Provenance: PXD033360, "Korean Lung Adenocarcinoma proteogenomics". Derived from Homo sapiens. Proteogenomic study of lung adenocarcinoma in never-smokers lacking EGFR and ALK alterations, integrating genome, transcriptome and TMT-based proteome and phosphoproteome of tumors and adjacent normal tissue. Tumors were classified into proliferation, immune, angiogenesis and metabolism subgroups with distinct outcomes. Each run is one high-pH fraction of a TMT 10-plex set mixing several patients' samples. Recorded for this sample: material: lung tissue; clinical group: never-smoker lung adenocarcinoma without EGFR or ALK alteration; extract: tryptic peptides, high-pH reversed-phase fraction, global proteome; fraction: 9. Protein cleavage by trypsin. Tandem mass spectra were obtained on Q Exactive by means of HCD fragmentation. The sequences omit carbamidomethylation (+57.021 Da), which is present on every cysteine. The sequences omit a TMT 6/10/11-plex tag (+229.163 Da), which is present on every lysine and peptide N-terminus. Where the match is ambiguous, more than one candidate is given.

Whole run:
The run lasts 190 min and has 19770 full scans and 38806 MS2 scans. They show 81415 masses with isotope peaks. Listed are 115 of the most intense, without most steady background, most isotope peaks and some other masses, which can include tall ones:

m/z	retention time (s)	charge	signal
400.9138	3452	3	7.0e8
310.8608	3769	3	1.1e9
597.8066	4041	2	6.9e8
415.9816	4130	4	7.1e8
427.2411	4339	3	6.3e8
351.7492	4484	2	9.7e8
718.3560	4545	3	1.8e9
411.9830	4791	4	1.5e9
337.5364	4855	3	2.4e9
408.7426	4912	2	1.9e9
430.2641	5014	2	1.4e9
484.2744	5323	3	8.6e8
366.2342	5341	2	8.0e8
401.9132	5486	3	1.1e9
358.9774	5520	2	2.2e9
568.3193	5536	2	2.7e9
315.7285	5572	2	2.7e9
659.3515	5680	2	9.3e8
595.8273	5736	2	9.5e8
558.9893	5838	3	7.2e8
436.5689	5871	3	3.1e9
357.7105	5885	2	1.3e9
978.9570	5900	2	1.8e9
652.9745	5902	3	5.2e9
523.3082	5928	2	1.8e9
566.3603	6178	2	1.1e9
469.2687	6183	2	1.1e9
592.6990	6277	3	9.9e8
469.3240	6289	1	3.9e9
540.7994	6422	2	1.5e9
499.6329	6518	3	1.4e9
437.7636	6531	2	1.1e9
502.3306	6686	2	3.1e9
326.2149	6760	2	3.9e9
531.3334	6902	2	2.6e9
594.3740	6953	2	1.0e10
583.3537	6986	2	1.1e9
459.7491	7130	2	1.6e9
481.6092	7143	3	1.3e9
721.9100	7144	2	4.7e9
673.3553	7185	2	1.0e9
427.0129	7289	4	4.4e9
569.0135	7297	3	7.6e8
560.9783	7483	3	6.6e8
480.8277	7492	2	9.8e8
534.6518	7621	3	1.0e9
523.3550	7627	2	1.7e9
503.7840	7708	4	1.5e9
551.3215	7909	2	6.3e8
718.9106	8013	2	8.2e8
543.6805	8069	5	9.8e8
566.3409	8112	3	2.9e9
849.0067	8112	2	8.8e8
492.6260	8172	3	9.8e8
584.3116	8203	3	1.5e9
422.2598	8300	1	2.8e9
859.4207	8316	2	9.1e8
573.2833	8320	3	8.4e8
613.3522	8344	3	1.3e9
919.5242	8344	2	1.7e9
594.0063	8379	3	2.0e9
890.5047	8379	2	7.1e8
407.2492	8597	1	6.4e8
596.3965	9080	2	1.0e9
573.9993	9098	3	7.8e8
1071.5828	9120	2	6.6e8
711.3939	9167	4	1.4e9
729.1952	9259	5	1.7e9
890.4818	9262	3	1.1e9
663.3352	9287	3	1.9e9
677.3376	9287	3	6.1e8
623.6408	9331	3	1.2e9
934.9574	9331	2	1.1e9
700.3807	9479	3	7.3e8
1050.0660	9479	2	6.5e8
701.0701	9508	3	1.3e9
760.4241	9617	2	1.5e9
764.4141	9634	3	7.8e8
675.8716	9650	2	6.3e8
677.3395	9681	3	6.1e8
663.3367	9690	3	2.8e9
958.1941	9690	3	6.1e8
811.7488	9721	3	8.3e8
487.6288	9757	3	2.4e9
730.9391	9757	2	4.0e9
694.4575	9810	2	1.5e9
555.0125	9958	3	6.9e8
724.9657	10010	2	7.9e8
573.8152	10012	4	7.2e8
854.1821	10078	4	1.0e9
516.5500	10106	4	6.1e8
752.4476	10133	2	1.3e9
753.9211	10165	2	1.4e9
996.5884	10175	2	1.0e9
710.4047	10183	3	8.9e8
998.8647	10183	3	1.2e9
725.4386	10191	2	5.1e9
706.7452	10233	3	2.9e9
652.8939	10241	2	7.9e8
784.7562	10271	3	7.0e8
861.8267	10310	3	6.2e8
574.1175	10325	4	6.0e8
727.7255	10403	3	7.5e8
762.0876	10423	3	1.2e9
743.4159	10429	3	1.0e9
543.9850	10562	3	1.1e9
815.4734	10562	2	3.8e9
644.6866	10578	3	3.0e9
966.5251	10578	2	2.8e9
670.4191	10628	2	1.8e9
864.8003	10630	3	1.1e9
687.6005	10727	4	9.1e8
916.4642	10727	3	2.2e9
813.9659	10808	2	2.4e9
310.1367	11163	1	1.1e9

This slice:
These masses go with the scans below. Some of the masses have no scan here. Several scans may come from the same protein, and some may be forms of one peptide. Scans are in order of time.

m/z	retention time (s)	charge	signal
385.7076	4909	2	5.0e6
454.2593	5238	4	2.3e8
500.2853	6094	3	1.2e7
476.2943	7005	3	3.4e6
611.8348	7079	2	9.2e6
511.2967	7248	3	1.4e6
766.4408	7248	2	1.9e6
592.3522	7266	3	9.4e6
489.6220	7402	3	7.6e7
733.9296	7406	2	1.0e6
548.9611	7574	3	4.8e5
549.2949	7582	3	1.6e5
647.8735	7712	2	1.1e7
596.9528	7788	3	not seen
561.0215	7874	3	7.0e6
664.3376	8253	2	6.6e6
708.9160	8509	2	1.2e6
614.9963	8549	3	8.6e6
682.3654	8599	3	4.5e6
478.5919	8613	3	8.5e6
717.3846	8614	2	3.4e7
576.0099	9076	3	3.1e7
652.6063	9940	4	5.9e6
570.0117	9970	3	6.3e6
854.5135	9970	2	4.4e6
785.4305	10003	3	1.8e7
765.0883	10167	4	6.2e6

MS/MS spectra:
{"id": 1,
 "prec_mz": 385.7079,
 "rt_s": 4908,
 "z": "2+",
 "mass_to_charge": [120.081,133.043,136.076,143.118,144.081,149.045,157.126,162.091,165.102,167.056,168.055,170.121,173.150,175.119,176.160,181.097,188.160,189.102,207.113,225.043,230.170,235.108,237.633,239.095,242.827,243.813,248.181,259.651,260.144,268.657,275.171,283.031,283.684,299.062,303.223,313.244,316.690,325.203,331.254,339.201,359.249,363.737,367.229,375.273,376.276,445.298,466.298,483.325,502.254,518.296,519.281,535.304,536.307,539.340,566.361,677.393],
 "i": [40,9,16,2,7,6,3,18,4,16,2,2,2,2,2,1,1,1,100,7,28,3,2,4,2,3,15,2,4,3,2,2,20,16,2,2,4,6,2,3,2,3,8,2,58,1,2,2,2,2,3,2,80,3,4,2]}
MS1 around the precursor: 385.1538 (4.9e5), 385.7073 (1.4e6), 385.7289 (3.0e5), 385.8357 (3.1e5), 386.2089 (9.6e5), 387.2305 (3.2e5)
Putative peptide: unknown

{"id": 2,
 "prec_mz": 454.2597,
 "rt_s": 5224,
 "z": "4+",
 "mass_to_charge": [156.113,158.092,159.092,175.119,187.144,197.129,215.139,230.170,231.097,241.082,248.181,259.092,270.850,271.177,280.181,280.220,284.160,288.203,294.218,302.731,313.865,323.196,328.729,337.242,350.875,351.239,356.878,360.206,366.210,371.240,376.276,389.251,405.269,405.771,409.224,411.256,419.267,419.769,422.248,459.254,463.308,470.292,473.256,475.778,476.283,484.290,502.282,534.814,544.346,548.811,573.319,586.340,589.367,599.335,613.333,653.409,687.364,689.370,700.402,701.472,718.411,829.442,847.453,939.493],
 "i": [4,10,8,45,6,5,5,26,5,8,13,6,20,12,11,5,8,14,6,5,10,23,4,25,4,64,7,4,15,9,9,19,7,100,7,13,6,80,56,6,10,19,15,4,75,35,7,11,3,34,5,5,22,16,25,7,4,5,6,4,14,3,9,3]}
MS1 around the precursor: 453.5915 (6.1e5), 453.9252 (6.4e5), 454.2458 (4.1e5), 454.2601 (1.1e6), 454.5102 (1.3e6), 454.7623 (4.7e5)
Putative peptide: KNHEEEISTLR - firm
Matched peaks:
ion	m/z
y1-NH3	158.09
y1	175.12
internal TL-CO	187.14
internal TL-H2O	197.13
internal TL	215.14
tag ion	230.17
internal EE-CO	231.10
internal EE-H2O	241.08
internal EE	259.09
y2-NH3	271.18
b3+++	280.18
y2	288.20
b1++	294.22
b4+++	323.20
b2++	351.24
b5+++	366.21
y3-H2O	371.24
y3	389.25
b6+++	409.22
b3-NH3++	411.26
b3++	419.77
y4-NH3	459.25
b4-NH3++	475.78
y4	476.28
b4++	484.29
b5++	548.81
y5	589.37
b6++	613.33
y6-H2O	700.40
b2	701.47
y6	718.41
y7-H2O	829.44
y7	847.45

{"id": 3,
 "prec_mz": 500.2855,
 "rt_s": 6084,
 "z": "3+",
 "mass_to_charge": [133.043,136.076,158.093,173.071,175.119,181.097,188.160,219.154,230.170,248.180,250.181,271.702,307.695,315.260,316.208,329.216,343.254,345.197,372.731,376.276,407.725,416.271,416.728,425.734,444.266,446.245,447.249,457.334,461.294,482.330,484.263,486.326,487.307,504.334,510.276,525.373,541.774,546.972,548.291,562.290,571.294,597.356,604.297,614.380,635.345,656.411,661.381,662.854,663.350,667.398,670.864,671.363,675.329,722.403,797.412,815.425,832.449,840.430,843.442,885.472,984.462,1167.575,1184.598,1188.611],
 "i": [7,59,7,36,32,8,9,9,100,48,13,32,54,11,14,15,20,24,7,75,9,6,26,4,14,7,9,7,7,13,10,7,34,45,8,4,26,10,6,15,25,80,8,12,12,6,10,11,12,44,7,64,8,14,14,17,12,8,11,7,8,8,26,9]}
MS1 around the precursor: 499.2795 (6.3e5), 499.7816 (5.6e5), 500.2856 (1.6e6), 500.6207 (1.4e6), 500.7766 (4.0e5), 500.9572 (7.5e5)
Putative peptide: IRDW[Dioxidation]YQK - good
Matched peaks:
ion	m/z
immonium Y	136.08
tag ion	230.17
b2++	250.18
b3++	307.70
a1	315.26
b1	343.25
y1	376.28
b4-H2O++	407.73
b4++	416.73
b2-NH3	482.33
y2-H2O	486.33
y2-NH3	487.31
y2	504.33
b6++	562.29
b3-NH3	597.36
b3	614.38
y3	667.40
b4-NH3	815.43
b4	832.45
y4	885.47

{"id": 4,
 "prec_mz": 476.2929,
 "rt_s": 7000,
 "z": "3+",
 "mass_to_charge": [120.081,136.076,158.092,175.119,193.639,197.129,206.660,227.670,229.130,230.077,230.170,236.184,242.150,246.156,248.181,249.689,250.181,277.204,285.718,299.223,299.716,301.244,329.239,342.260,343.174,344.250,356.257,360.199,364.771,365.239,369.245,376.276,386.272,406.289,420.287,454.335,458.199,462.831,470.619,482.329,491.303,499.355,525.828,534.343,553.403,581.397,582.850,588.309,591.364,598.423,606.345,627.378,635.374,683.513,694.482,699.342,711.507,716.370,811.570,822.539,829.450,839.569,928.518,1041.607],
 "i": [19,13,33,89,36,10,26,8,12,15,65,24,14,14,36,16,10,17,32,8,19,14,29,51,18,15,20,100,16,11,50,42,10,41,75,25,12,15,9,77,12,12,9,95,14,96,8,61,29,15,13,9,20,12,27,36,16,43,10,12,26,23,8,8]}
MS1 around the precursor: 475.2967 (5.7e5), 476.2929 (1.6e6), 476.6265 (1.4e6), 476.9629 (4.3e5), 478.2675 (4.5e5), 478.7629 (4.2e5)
Putative peptide: RIVLQIDNAR - firm
Matched peaks:
ion	m/z
y1-NH3	158.09
y1	175.12
b1++	193.64
y2-NH3	229.13
internal DN	230.08
tag ion	230.17
internal LQ	242.15
y2	246.16
b2++	250.18
b3++	299.72
y3-NH3	343.17
b4++	356.26
y3	360.20
b1	386.27
b5++	420.29
y4-NH3	458.20
precursor-NH3+++	470.62
b2-NH3	482.33
b2	499.36
b7-NH3++	525.83
b7++	534.34
b3-NH3	581.40
b8-NH3++	582.85
y5	588.31
b8++	591.36
b3	598.42
a4	683.51
b4-NH3	694.48
y6-NH3	699.34
b4	711.51
y6	716.37
a5	811.57
b5-NH3	822.54
y7	829.45
b5	839.57
y8	928.52
y9	1041.61

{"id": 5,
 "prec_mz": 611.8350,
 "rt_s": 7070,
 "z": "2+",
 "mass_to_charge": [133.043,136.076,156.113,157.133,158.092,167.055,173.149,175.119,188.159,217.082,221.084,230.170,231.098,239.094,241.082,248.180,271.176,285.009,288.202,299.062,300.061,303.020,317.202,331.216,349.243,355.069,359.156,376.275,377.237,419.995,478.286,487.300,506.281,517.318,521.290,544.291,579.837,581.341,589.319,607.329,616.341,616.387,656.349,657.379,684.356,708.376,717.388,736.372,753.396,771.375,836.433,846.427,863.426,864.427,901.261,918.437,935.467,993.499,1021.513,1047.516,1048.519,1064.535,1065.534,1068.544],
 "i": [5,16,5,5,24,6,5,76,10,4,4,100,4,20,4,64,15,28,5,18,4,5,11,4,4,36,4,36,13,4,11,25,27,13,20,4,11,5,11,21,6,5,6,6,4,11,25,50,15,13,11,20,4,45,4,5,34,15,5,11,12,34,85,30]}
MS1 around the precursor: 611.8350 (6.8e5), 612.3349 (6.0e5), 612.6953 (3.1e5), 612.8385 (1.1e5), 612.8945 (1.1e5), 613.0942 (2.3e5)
Putative peptide: FETEQALR - firm
Matched peaks:
ion	m/z
y1-NH3	158.09
y1	175.12
tag ion	230.17
y2-NH3	271.18
y2	288.20
a1	349.24
internal TEQ	359.16
b1	377.24
a2	478.29
y4	487.30
b2	506.28
b3-H2O	589.32
b3	607.33
y5	616.34
a4	708.38
y6	717.39
b4	736.37
a5	836.43
y7	846.43
b5	864.43
b6-NH3	918.44
b6	935.47

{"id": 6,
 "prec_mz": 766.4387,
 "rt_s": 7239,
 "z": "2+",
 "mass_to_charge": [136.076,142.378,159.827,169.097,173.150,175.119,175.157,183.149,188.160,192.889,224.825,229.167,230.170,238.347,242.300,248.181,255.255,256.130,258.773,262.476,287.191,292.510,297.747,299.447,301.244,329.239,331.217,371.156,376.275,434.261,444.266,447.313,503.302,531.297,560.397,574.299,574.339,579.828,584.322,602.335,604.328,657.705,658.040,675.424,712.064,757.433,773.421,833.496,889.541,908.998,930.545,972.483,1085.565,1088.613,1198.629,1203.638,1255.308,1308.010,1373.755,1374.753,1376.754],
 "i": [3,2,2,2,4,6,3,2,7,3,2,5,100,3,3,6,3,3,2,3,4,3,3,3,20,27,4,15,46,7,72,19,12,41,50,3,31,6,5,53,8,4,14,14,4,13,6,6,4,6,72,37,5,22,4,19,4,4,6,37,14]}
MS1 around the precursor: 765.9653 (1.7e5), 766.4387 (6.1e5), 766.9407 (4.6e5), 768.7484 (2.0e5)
Putative peptide: VDSAPGTDLAK - firm
Matched peaks:
ion	m/z
internal AP	169.10
tag ion	230.17
internal SAP	256.13
a1	301.24
b1	329.24
internal DSAP	371.16
y1	376.28
b2	444.27
y2	447.31
a3	503.30
b3	531.30
y3	560.40
a4	574.34
b4-H2O	584.32
b4	602.34
y4	675.42
precursor-H2O++	757.43
y6	833.50
y7	930.55
b8	972.48
b9	1085.57
y9	1088.61
y10	1203.64

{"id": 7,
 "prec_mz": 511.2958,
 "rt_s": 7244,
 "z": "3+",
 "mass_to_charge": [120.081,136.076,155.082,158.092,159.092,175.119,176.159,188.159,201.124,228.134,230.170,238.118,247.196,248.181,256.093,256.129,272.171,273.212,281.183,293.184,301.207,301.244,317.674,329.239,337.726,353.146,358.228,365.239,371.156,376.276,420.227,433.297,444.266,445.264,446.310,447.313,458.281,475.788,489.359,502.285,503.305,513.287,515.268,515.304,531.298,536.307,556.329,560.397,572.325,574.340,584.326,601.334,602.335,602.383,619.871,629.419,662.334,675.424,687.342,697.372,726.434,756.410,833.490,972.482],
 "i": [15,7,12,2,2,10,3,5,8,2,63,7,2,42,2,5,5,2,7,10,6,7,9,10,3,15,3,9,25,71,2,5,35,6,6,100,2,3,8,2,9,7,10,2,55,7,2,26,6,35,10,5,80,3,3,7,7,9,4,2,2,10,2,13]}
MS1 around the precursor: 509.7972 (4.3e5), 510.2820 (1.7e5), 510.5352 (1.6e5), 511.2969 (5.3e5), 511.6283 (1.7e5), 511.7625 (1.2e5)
The same neutral mass as scan 6, at another charge and at about the same time. Shared peaks include that scan's b3, b4, b8, y1, y2, y3, y4 and y6.
Putative peptide: VDSAPGTDLAK - firm
Matched peaks:
ion	m/z
internal PG	155.08
tag ion	230.17
internal SAP-H2O	238.12
internal SAP	256.13
a1	301.24
b1	329.24
internal DSAP	371.16
y1	376.28
b2	444.27
y2	447.31
a3	503.31
b3-H2O	513.29
b3	531.30
y3	560.40
a4	574.34
b4-H2O	584.33
b4	602.34
y4	675.42
b6	756.41
y6	833.49
b8	972.48

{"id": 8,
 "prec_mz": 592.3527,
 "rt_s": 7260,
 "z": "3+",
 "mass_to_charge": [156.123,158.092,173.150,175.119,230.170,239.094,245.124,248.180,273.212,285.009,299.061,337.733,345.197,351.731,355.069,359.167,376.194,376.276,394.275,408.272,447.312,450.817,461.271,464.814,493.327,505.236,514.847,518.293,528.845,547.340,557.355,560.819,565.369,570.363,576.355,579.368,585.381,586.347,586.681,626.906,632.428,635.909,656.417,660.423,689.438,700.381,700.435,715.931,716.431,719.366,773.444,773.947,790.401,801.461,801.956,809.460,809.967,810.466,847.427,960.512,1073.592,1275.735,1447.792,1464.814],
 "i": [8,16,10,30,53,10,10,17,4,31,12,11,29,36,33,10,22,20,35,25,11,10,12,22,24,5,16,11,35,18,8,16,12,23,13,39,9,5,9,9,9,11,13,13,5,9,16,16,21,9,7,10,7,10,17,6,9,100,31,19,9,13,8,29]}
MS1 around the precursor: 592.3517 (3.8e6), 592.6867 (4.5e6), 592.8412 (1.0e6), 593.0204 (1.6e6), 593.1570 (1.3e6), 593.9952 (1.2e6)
Putative peptide: DKILGATIENSR - firm
Matched peaks:
ion	m/z
y1-NH3	158.09
y1	175.12
tag ion	230.17
y2-NH3	245.12
b1	345.20
b2++	351.73
y3-NH3	359.17
y3	376.19
b3++	408.27
b4++	464.81
b5++	493.33
y4	505.24
b6++	528.85
b7-H2O++	570.36
b7++	579.37
precursor-H2O+++	586.35
precursor-NH3+++	586.68
b8-H2O++	626.91
b8++	635.91
b9++	700.44
y11++	715.93
y11++ iso1	716.43
y6	719.37
y7	790.40
y8	847.43
y9	960.51
y10	1073.59

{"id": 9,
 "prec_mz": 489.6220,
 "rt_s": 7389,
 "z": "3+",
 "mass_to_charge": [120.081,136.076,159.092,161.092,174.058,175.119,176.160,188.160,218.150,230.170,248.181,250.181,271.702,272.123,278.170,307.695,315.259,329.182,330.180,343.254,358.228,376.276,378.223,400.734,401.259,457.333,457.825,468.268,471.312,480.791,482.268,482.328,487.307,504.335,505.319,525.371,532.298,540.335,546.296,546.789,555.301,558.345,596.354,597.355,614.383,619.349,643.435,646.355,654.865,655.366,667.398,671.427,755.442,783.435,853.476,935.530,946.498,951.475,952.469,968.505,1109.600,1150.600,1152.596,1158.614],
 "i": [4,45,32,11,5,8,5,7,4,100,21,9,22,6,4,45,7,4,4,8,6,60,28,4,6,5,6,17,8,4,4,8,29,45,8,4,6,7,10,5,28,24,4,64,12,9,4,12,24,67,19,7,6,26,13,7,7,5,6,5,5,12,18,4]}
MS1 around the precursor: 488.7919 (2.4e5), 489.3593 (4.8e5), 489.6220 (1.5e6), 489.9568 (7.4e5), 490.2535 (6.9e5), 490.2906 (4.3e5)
Against scan 3, the neutral mass is about 31.99 Da lighter. Shared peaks include that scan's b1, b2++, b3, b3++, y1, y2 and y3. Shifted by that mass, divided by the ion's charge: scan 3's b4++ to 400.73, b6++ to 546.30, y4 to 853.48.
Putative peptide: IRDWYQK - firm
Matched peaks:
ion	m/z
immonium Y	136.08
immonium W	159.09
tag ion	230.17
b2++	250.18
b3++	307.70
a1	315.26
b1	343.25
y1	376.28
b4++	400.73
b5++	482.27
b2-NH3	482.33
y2-NH3	487.31
y2	504.34
b6++	546.30
b3-NH3	597.36
b3	614.38
y3	667.40
b4-NH3	783.44
y4	853.48
b5-NH3	946.50
y5-NH3	951.48
y5	968.51

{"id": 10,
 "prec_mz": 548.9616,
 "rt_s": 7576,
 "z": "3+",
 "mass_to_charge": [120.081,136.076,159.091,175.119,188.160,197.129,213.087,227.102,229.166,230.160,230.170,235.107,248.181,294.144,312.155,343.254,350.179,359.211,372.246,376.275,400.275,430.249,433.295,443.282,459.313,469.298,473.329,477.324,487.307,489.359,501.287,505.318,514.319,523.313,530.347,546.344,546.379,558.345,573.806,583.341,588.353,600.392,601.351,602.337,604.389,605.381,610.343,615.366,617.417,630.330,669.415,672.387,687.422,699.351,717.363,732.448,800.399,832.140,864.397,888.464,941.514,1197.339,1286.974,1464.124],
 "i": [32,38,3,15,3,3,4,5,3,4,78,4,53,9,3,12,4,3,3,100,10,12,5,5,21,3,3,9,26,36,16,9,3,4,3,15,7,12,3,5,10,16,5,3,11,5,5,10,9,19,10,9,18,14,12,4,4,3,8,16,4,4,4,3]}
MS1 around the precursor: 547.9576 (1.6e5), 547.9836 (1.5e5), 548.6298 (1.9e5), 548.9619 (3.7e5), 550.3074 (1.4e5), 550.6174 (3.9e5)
Putative peptide: LGSAGGTDFSM[Oxidation]K - firm
Matched peaks:
ion	m/z
immonium F	120.08
tag ion	230.17
b1	343.25
y1	376.28
b2	400.28
a3	459.31
b3-H2O	469.30
b3	487.31
y2	523.31
a4	530.35
y3-CH4SO	546.34
b4	558.35
y3	610.34
b5	615.37
b6	672.39
b8	888.46

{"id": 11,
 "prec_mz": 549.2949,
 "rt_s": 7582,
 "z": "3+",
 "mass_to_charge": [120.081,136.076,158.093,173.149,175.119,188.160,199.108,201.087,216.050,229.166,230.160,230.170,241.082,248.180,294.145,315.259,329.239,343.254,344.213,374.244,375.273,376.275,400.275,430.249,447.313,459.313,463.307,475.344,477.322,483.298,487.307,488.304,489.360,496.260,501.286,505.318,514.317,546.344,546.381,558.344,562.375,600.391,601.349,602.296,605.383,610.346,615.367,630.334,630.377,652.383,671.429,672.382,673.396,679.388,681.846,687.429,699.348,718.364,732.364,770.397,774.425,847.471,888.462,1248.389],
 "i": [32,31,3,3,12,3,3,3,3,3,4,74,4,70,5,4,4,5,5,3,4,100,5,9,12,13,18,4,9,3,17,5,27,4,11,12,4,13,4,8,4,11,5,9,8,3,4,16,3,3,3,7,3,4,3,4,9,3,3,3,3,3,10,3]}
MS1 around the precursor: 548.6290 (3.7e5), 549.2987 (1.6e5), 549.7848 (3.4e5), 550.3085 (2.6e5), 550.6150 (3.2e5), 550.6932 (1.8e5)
Putative peptide: LGSAGGTDFSM[Oxidation]K picked at isotope +1 - good
Matched peaks:
ion	m/z
immonium F	120.08
tag ion	230.17
a1	315.26
b1	343.25
y1	376.28
b2	400.28
a3	459.31
b3	487.31
y3-CH4SO	546.34
b4	558.34
y3	610.35
b5	615.37
b6	672.38
b8	888.46

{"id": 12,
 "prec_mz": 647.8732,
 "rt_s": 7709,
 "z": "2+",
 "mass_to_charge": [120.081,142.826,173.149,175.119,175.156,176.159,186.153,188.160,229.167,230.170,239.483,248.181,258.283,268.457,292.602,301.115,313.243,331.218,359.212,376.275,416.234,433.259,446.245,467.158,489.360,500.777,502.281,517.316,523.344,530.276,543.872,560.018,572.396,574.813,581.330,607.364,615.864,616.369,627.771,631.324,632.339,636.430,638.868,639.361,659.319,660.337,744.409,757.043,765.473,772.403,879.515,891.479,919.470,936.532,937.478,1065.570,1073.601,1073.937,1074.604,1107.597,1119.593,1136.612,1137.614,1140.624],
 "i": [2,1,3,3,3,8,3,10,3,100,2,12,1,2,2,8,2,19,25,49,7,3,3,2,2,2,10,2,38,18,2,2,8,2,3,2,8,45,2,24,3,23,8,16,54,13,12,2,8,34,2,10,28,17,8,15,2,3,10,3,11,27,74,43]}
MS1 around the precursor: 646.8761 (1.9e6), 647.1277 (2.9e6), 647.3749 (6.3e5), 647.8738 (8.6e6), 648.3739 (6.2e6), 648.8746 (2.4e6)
Putative peptide: EGNELFK - firm
Matched peaks:
ion	m/z
immonium F	120.08
tag ion	230.17
internal GNE	301.12
a1	331.22
b1	359.21
y1	376.28
b2	416.23
a3	502.28
y2	523.34
b3	530.28
a4	631.32
y3	636.43
precursor-H2O++	638.87
precursor-NH3++	639.36
b4	659.32
a5	744.41
y4	765.47
b5	772.40
y5	879.52
a6	891.48
b6	919.47
y6	936.53

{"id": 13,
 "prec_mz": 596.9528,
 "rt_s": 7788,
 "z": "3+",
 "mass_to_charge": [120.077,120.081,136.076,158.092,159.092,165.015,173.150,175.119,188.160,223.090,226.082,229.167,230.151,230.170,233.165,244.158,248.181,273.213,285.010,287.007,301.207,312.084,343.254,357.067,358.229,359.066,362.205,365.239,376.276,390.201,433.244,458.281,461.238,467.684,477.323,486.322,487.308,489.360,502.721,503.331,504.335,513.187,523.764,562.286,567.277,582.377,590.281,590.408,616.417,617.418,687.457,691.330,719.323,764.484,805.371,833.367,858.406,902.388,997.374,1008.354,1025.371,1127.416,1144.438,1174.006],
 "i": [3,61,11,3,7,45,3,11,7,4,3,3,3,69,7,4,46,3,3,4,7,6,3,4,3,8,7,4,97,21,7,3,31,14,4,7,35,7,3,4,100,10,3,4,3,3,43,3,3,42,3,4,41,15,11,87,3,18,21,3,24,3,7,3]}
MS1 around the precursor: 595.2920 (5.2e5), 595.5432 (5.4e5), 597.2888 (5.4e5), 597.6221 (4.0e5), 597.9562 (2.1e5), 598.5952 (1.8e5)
Putative peptide: unidentified

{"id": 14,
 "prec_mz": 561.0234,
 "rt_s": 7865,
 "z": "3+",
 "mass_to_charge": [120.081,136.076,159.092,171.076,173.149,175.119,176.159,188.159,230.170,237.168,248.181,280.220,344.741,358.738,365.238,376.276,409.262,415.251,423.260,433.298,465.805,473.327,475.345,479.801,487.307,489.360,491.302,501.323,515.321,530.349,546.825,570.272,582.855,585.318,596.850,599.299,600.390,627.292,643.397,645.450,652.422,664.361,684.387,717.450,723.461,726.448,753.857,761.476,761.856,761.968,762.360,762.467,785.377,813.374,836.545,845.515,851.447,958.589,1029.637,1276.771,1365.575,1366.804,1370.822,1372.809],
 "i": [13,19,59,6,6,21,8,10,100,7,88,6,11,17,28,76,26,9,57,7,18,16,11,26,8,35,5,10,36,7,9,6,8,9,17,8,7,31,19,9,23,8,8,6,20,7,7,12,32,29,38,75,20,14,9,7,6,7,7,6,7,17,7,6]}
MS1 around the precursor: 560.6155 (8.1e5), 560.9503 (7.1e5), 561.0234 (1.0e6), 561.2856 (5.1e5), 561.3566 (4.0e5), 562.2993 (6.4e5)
Putative peptide: KEELAYLK - firm
Matched peaks:
ion	m/z
immonium Y	136.08
tag ion	230.17
b2++	358.74
y1	376.28
b3++	423.26
b4++	479.80
y2	489.36
b5++	515.32
b6++	596.85
y3	652.42
y4	723.46
y5	836.55
b3	845.52
b4	958.59
b5	1029.64

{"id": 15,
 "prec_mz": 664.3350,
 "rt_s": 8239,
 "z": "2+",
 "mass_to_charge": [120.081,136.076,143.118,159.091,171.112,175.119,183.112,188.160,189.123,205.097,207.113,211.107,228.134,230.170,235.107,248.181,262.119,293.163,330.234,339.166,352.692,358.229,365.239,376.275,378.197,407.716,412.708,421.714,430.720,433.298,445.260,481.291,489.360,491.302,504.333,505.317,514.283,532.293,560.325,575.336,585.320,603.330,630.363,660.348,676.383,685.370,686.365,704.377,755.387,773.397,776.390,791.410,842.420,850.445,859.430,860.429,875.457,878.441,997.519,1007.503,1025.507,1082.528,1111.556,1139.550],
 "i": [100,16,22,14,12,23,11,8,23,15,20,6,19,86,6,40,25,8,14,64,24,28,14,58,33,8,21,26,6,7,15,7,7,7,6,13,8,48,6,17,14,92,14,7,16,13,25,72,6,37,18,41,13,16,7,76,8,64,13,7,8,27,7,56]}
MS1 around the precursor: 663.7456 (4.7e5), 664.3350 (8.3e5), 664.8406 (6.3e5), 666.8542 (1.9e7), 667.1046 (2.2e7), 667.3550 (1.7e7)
Putative peptide: QSSATSSFGGLG - firm
Matched peaks:
ion	m/z
immonium F	120.08
y2-H2O	171.11
y2	189.12
internal FG	205.10
internal SF-CO	207.11
y3-H2O	228.13
tag ion	230.17
internal SF	235.11
internal FGG	262.12
a1	330.23
b1	358.23
b2	445.26
b3-H2O	514.28
b3	532.29
a4	575.34
b4-H2O	585.32
b4	603.33
a5	676.38
b5-H2O	686.37
b5	704.38
b6-H2O	773.40
b6	791.41
a7	850.45
b7-H2O	860.43
b7	878.44
a8	997.52
b8-H2O	1007.50
b8	1025.51
b9	1082.53
a10	1111.56
b10	1139.55

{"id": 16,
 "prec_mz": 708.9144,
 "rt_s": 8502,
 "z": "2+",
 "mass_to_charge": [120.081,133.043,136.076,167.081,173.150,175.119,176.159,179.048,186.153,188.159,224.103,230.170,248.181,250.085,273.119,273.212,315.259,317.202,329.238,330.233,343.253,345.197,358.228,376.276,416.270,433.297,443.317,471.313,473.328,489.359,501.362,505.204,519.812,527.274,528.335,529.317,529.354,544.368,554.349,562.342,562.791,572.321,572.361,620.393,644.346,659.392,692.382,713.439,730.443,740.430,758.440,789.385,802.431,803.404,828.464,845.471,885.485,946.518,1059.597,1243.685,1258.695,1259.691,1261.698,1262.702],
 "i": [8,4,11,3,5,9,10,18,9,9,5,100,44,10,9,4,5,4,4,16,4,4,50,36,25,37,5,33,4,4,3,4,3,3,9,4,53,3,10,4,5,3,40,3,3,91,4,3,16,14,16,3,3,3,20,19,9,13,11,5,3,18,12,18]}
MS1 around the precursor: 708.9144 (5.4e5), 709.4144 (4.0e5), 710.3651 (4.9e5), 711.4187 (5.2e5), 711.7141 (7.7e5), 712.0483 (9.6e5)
Putative peptide: QLTWPEGK - firm
Matched peaks:
ion	m/z
tag ion	230.17
a1	330.23
b1	358.23
y1	376.28
y2-NH3	416.27
y2	433.30
a2	443.32
b2	471.31
a3	544.37
b3-H2O	554.35
y3	562.34
b3	572.36
y4	659.39
a4	730.44
b4-H2O	740.43
b4	758.44
y5	845.47
y6	946.52
y7	1059.60

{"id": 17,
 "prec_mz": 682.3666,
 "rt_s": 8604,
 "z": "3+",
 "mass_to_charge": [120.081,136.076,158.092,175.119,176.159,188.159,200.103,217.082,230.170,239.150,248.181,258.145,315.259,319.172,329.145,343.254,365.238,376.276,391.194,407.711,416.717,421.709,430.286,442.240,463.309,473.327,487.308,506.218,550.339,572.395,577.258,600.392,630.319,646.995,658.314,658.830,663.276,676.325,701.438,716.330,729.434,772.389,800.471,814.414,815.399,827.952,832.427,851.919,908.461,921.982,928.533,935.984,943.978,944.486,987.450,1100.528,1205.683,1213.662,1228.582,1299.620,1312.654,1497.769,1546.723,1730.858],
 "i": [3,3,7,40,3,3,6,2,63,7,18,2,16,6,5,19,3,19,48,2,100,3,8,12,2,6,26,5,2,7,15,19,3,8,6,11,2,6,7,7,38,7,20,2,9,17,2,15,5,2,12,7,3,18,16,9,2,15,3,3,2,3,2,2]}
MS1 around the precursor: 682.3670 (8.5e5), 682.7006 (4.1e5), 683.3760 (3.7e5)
Putative peptide: ISGIEAQLGDVRADSER - firm
Matched peaks:
ion	m/z
y1-NH3	158.09
y1	175.12
internal AQ	200.10
internal SE	217.08
tag ion	230.17
internal SGI	258.15
a1	315.26
internal EAQ	329.15
b1	343.25
y3	391.19
y7-H2O++	407.71
y7++	416.72
b2	430.29
internal DVRA	442.24
b3	487.31
y4	506.22
a4	572.40
y5	577.26
b4	600.39
y12++	658.83
a5	701.44
y6-NH3	716.33
b5	729.43
b6	800.47
y7-H2O	814.41
y7-NH3	815.40
b14++	827.95
y7	832.43
y16++	851.92
b7	928.53
b16++	935.98
y9-NH3	987.45
y10-NH3	1100.53
b10	1213.66
y11-NH3	1228.58
y12-NH3	1299.62

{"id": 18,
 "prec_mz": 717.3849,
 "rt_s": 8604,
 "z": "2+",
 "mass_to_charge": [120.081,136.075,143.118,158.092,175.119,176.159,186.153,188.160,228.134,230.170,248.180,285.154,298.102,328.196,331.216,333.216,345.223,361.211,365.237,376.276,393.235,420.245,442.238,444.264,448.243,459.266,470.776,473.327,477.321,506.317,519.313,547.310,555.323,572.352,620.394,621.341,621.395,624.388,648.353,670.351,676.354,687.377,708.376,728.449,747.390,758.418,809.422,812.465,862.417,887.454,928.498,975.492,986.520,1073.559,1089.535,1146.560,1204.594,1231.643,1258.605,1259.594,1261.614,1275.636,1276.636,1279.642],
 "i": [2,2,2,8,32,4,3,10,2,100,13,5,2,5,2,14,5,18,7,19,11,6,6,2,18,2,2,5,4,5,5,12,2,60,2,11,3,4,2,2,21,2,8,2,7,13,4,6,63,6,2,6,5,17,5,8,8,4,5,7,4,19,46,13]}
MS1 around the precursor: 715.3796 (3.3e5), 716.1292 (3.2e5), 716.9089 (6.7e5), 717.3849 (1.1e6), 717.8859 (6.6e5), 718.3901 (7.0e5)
Putative peptide: MSVEADINGLR - firm
Matched peaks:
ion	m/z
y1-NH3	158.09
y1	175.12
internal IN	228.13
tag ion	230.17
internal ING	285.15
y3-NH3	328.20
a1	333.22
y3	345.22
b1	361.21
a2	420.25
y4-NH3	442.24
b2	448.24
y4	459.27
a3	519.31
b3	547.31
y5-NH3	555.32
y5	572.35
y6-NH3	670.35
b4	676.35
y6	687.38
precursor-H2O++	708.38
b5	747.39
y7	758.42
b6	862.42
y8	887.45
b7	975.49
y9	986.52
y10	1073.56
b8	1089.54
b9	1146.56
Likely co-fragmented peptide: YLDSTFTK, charge 2, m/z 716.91; its peaks: y1 376.28, y2 477.32, b2 506.32, b3 621.34, y3 624.39, b5 809.42, y5 812.47

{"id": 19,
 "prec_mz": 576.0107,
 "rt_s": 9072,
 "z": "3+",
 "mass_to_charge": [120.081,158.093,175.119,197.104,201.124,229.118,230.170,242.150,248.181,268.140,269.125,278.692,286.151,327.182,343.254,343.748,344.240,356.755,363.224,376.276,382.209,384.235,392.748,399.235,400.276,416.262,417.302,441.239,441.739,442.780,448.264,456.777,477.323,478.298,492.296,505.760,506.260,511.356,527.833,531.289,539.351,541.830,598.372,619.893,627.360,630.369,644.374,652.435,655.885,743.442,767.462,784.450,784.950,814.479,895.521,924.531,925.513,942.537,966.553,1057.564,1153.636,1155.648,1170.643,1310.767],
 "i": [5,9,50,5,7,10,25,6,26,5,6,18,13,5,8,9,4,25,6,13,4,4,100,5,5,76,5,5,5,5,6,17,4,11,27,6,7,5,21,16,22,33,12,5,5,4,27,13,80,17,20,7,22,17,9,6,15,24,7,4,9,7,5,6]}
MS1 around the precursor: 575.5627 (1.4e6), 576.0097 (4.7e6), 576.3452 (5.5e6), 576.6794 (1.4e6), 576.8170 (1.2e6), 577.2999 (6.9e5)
Putative peptide: LGRLDQAVLDLQR - firm
Matched peaks:
ion	m/z
y1-NH3	158.09
y1	175.12
internal LD-CO	201.12
internal LD	229.12
tag ion	230.17
internal LQ	242.15
b3++	278.69
y2-NH3	286.15
b1	343.25
b5-NH3++	384.24
b5++	392.75
y3-NH3	399.24
b2	400.28
y3	416.26
b6-NH3++	448.26
b6++	456.78
b7++	492.30
y4	531.29
b3-NH3	539.35
b8++	541.83
b9++	598.37
y5	644.37
b4-NH3	652.44
b10++	655.89
y6	743.44
b5-NH3	767.46
y7	814.48
b6-NH3	895.52
y8-H2O	924.53
y8-NH3	925.51
y8	942.54
b7-NH3	966.55
y9	1057.56
y10	1170.64
b10	1310.77

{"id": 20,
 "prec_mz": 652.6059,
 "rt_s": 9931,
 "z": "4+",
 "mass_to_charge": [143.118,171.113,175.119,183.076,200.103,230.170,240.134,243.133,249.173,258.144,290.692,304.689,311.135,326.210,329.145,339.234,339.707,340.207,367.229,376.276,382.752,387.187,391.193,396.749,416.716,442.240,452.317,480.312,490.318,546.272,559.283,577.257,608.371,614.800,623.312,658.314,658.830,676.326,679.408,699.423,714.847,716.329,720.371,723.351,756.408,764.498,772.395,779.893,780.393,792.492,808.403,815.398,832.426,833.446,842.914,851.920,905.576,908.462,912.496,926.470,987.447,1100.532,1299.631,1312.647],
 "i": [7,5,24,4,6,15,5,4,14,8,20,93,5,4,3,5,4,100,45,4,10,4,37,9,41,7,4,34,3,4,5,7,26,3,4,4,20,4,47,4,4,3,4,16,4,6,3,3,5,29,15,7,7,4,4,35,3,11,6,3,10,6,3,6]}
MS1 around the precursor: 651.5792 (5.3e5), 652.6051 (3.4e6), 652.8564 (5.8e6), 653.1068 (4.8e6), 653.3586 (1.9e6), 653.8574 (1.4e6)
Relative to scan 17, the neutral mass is about 562.32 Da heavier. Shared peaks include scan 17's y1, y3, y5, y7, y7++, y12++ and y16++. Shifted by that mass: scan 17's b1 to 905.58 (b6 here).
Putative peptide: HIQALISGIEAQLGDVRADSER - firm
Matched peaks:
ion	m/z
internal GI-CO	143.12
internal GI	171.11
y1	175.12
internal QA	200.10
tag ion	230.17
internal ISG-H2O	240.13
internal IE	243.13
internal ISG	258.14
b3++	304.69
internal EAQ-H2O	311.14
internal EAQ	329.15
a1	339.23
b4++	340.21
b1	367.23
internal SGIE	387.19
y3	391.19
b5++	396.75
y7++	416.72
internal DVRA	442.24
a2	452.32
b2	480.31
y10++	559.28
y5	577.26
b3	608.37
y11-NH3++	614.80
y11++	623.31
y12++	658.83
b4	679.41
y6-NH3	716.33
y13++	723.35
a5	764.50
y14++	779.89
y14++ iso1	780.39
b5	792.49
y15++	808.40
y7-NH3	815.40
y7	832.43
y16-H2O++	842.91
y16++	851.92
b6	905.58
y17++	908.46
y9-NH3	987.45
y10-NH3	1100.53
y12-NH3	1299.63

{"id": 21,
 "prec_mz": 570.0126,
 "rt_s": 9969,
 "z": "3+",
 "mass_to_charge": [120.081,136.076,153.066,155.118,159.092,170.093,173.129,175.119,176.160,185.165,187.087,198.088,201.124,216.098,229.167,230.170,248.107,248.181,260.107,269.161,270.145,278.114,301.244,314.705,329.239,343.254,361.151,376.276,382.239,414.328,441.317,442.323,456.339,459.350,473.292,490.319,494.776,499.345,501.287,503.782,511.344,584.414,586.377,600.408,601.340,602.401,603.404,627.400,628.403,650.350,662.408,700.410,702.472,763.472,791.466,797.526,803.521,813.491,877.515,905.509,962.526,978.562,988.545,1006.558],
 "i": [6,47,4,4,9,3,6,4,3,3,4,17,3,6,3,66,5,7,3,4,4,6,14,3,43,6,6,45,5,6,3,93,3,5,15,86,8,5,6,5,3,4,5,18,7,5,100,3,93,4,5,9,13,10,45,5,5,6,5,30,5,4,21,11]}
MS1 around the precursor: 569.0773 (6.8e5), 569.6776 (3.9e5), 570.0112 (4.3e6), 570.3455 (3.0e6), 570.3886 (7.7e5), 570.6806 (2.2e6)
Putative peptide: VLWYNTVLNK - firm
Matched peaks:
ion	m/z
immonium Y	136.08
immonium W	159.09
internal TV-CO	173.13
internal NT-H2O	198.09
internal TV	201.12
internal NT	216.10
tag ion	230.17
internal YN	278.11
a1	301.24
b1	329.24
y1	376.28
a2	414.33
b2	442.32
y2-NH3	473.29
y2	490.32
y3-NH3	586.38
a3	600.41
y3	603.40
b3	628.40
y4	702.47
a4	763.47
b4	791.47
y5	803.52
a5	877.52
b5	905.51
a6	978.56
b6-H2O	988.55
b6	1006.56

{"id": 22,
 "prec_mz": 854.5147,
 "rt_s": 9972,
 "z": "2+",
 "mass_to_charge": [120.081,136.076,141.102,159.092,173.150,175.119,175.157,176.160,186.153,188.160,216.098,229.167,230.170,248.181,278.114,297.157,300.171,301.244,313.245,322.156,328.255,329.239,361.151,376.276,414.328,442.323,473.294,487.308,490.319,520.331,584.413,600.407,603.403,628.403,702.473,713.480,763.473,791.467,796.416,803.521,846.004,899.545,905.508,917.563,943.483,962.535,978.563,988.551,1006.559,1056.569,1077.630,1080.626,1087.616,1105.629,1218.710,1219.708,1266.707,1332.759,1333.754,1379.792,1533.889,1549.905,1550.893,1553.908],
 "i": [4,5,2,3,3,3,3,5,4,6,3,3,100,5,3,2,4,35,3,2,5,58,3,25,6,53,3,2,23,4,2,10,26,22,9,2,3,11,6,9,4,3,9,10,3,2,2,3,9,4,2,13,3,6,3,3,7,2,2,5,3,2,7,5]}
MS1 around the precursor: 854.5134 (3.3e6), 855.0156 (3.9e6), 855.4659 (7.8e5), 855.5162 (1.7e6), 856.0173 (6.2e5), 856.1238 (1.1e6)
The same neutral mass as scan 21, at another charge and at about the same time. Shared peaks include that scan's b4, b5, b6, y1, y2, y3, y4 and y5.
Putative peptide: VLWYNTVLNK - firm
Matched peaks:
ion	m/z
immonium Y	136.08
immonium W	159.09
internal NT	216.10
tag ion	230.17
internal YN	278.11
internal LW	300.17
a1	301.24
b1	329.24
y1	376.28
a2	414.33
b2	442.32
y2-NH3	473.29
y2	490.32
a3	600.41
y3	603.40
b3	628.40
y4	702.47
a4	763.47
b4	791.47
y5	803.52
precursor-NH3++	846.00
y6-H2O	899.55
b5	905.51
y6	917.56
a6	978.56
b6-H2O	988.55
b6	1006.56
a7	1077.63
y7	1080.63
b7-H2O	1087.62
b7	1105.63
b8	1218.71
b8 iso1	1219.71
y8	1266.71
b9	1332.76
b9 iso1	1333.75
y9	1379.79

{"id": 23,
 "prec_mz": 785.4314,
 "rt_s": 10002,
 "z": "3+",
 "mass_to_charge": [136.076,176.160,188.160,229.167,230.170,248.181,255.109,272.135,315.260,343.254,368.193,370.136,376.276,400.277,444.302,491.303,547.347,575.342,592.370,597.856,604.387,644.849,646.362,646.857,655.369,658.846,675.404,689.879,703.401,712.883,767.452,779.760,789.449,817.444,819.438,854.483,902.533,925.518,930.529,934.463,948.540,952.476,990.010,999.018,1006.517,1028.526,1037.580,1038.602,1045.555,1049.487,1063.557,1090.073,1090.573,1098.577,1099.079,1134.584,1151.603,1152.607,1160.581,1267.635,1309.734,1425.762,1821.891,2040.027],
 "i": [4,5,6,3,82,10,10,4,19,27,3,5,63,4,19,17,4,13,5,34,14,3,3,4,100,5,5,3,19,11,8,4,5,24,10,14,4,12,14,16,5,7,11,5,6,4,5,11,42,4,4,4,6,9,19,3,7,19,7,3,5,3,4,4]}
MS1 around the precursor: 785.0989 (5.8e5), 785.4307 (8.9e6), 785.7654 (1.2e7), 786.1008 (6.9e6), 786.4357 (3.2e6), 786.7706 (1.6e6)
Putative peptide: LTMQNLN[Deamidated]DRLASYLDK - fair; else ITMQNLN[Deamidated]DRLASYLDK - speculative
The sequence fits with Ile and with Leu.
Matched peaks (first sequence):
ion	m/z
immonium Y	136.08
tag ion	230.17
internal DR	272.14
a1	315.26
b1	343.25
y1	376.28
b2	444.30
y2	491.30
a3	547.35
b3	575.34
y8++	597.86
y3	604.39
y9-H2O++	646.36
y9-NH3++	646.86
y9++	655.37
b9++	658.85
a4	675.40
b4	703.40
y10++	712.88
y4	767.45
precursor-NH3+++	779.76
a5	789.45
b5	817.44
y5	854.48
a6	902.53
y6	925.52
b6	930.53
b15++	990.01
y15++	1006.52
b7-NH3	1028.53
y7	1038.60
b7	1045.56
b8	1160.58
y9	1309.73

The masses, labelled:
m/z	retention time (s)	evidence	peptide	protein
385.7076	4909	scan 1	unknown	-
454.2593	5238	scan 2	KNHEEEISTLR	KRT19 (or a close relative)
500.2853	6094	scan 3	IRDW[Dioxidation]YQK	KRT19 (or a close relative)
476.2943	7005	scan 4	RIVLQIDNAR	KRT19 (or a close relative)
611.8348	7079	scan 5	FETEQALR	KRT19 (or a close relative)
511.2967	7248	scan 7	VDSAPGTDLAK	KRT19 (or a close relative)
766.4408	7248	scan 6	VDSAPGTDLAK	KRT19 (or a close relative)
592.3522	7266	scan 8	DKILGATIENSR	KRT19 (or a close relative)
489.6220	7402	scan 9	IRDWYQK	KRT19 (or a close relative)
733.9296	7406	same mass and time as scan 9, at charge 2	IRDWYQK	KRT19 (or a close relative)
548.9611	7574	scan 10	LGSAGGTDFSM[Oxidation]K	UNC45A
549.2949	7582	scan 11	LGSAGGTDFSM[Oxidation]K picked at isotope +1	UNC45A
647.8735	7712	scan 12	EGNELFK	UNC45A
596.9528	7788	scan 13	unknown	-
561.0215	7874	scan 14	KEELAYLK	KRT19 (or a close relative)
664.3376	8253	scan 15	QSSATSSFGGLG	KRT19 (or a close relative)
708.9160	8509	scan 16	QLTWPEGK	ALG12
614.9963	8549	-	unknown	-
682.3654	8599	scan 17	ISGIEAQLGDVRADSER	KRT19 (or a close relative)
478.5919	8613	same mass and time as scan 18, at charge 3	MSVEADINGLR	KRT19 (or a close relative)
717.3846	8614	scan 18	MSVEADINGLR	KRT19 (or a close relative)
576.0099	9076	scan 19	LGRLDQAVLDLQR	UNC45A
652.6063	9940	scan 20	HIQALISGIEAQLGDVRADSER	KRT19 (or a close relative)
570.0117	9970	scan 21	VLWYNTVLNK	ALG12
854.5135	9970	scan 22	VLWYNTVLNK	ALG12
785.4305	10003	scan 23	LTMQNLN[Deamidated]DRLASYLDK (I or L uncertain)	KRT19 (or a close relative)
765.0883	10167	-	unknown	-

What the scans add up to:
- Scans 2, 3, 4, 5, 6, 7, 8, 9, 14, 15, 17, 18, 20 and 23: 12 peptides of Keratin, type I cytoskeletal 19 (KRT19, P08727). These scans cover residues 8-19, 82-97, 112-118, 139-159, 169-187, 208-226, 237-247 and 337-358 of its 400 residues. 5 of the peptides could also come from a close relative.
- Scans 10, 11, 12 and 19: 3 peptides of Protein unc-45 homolog A (UNC45A, Q9H3U1). These scans cover residues 27-33, 105-117 and 505-516 of its 944 residues.
- Scans 16, 21 and 22: 2 peptides of Dol-P-Man:Man(7)GlcNAc(2)-PP-Dol alpha-1,6-mannosyltransferase (ALG12, Q9BV10). These scans cover residues 234-251 of its 488 residues.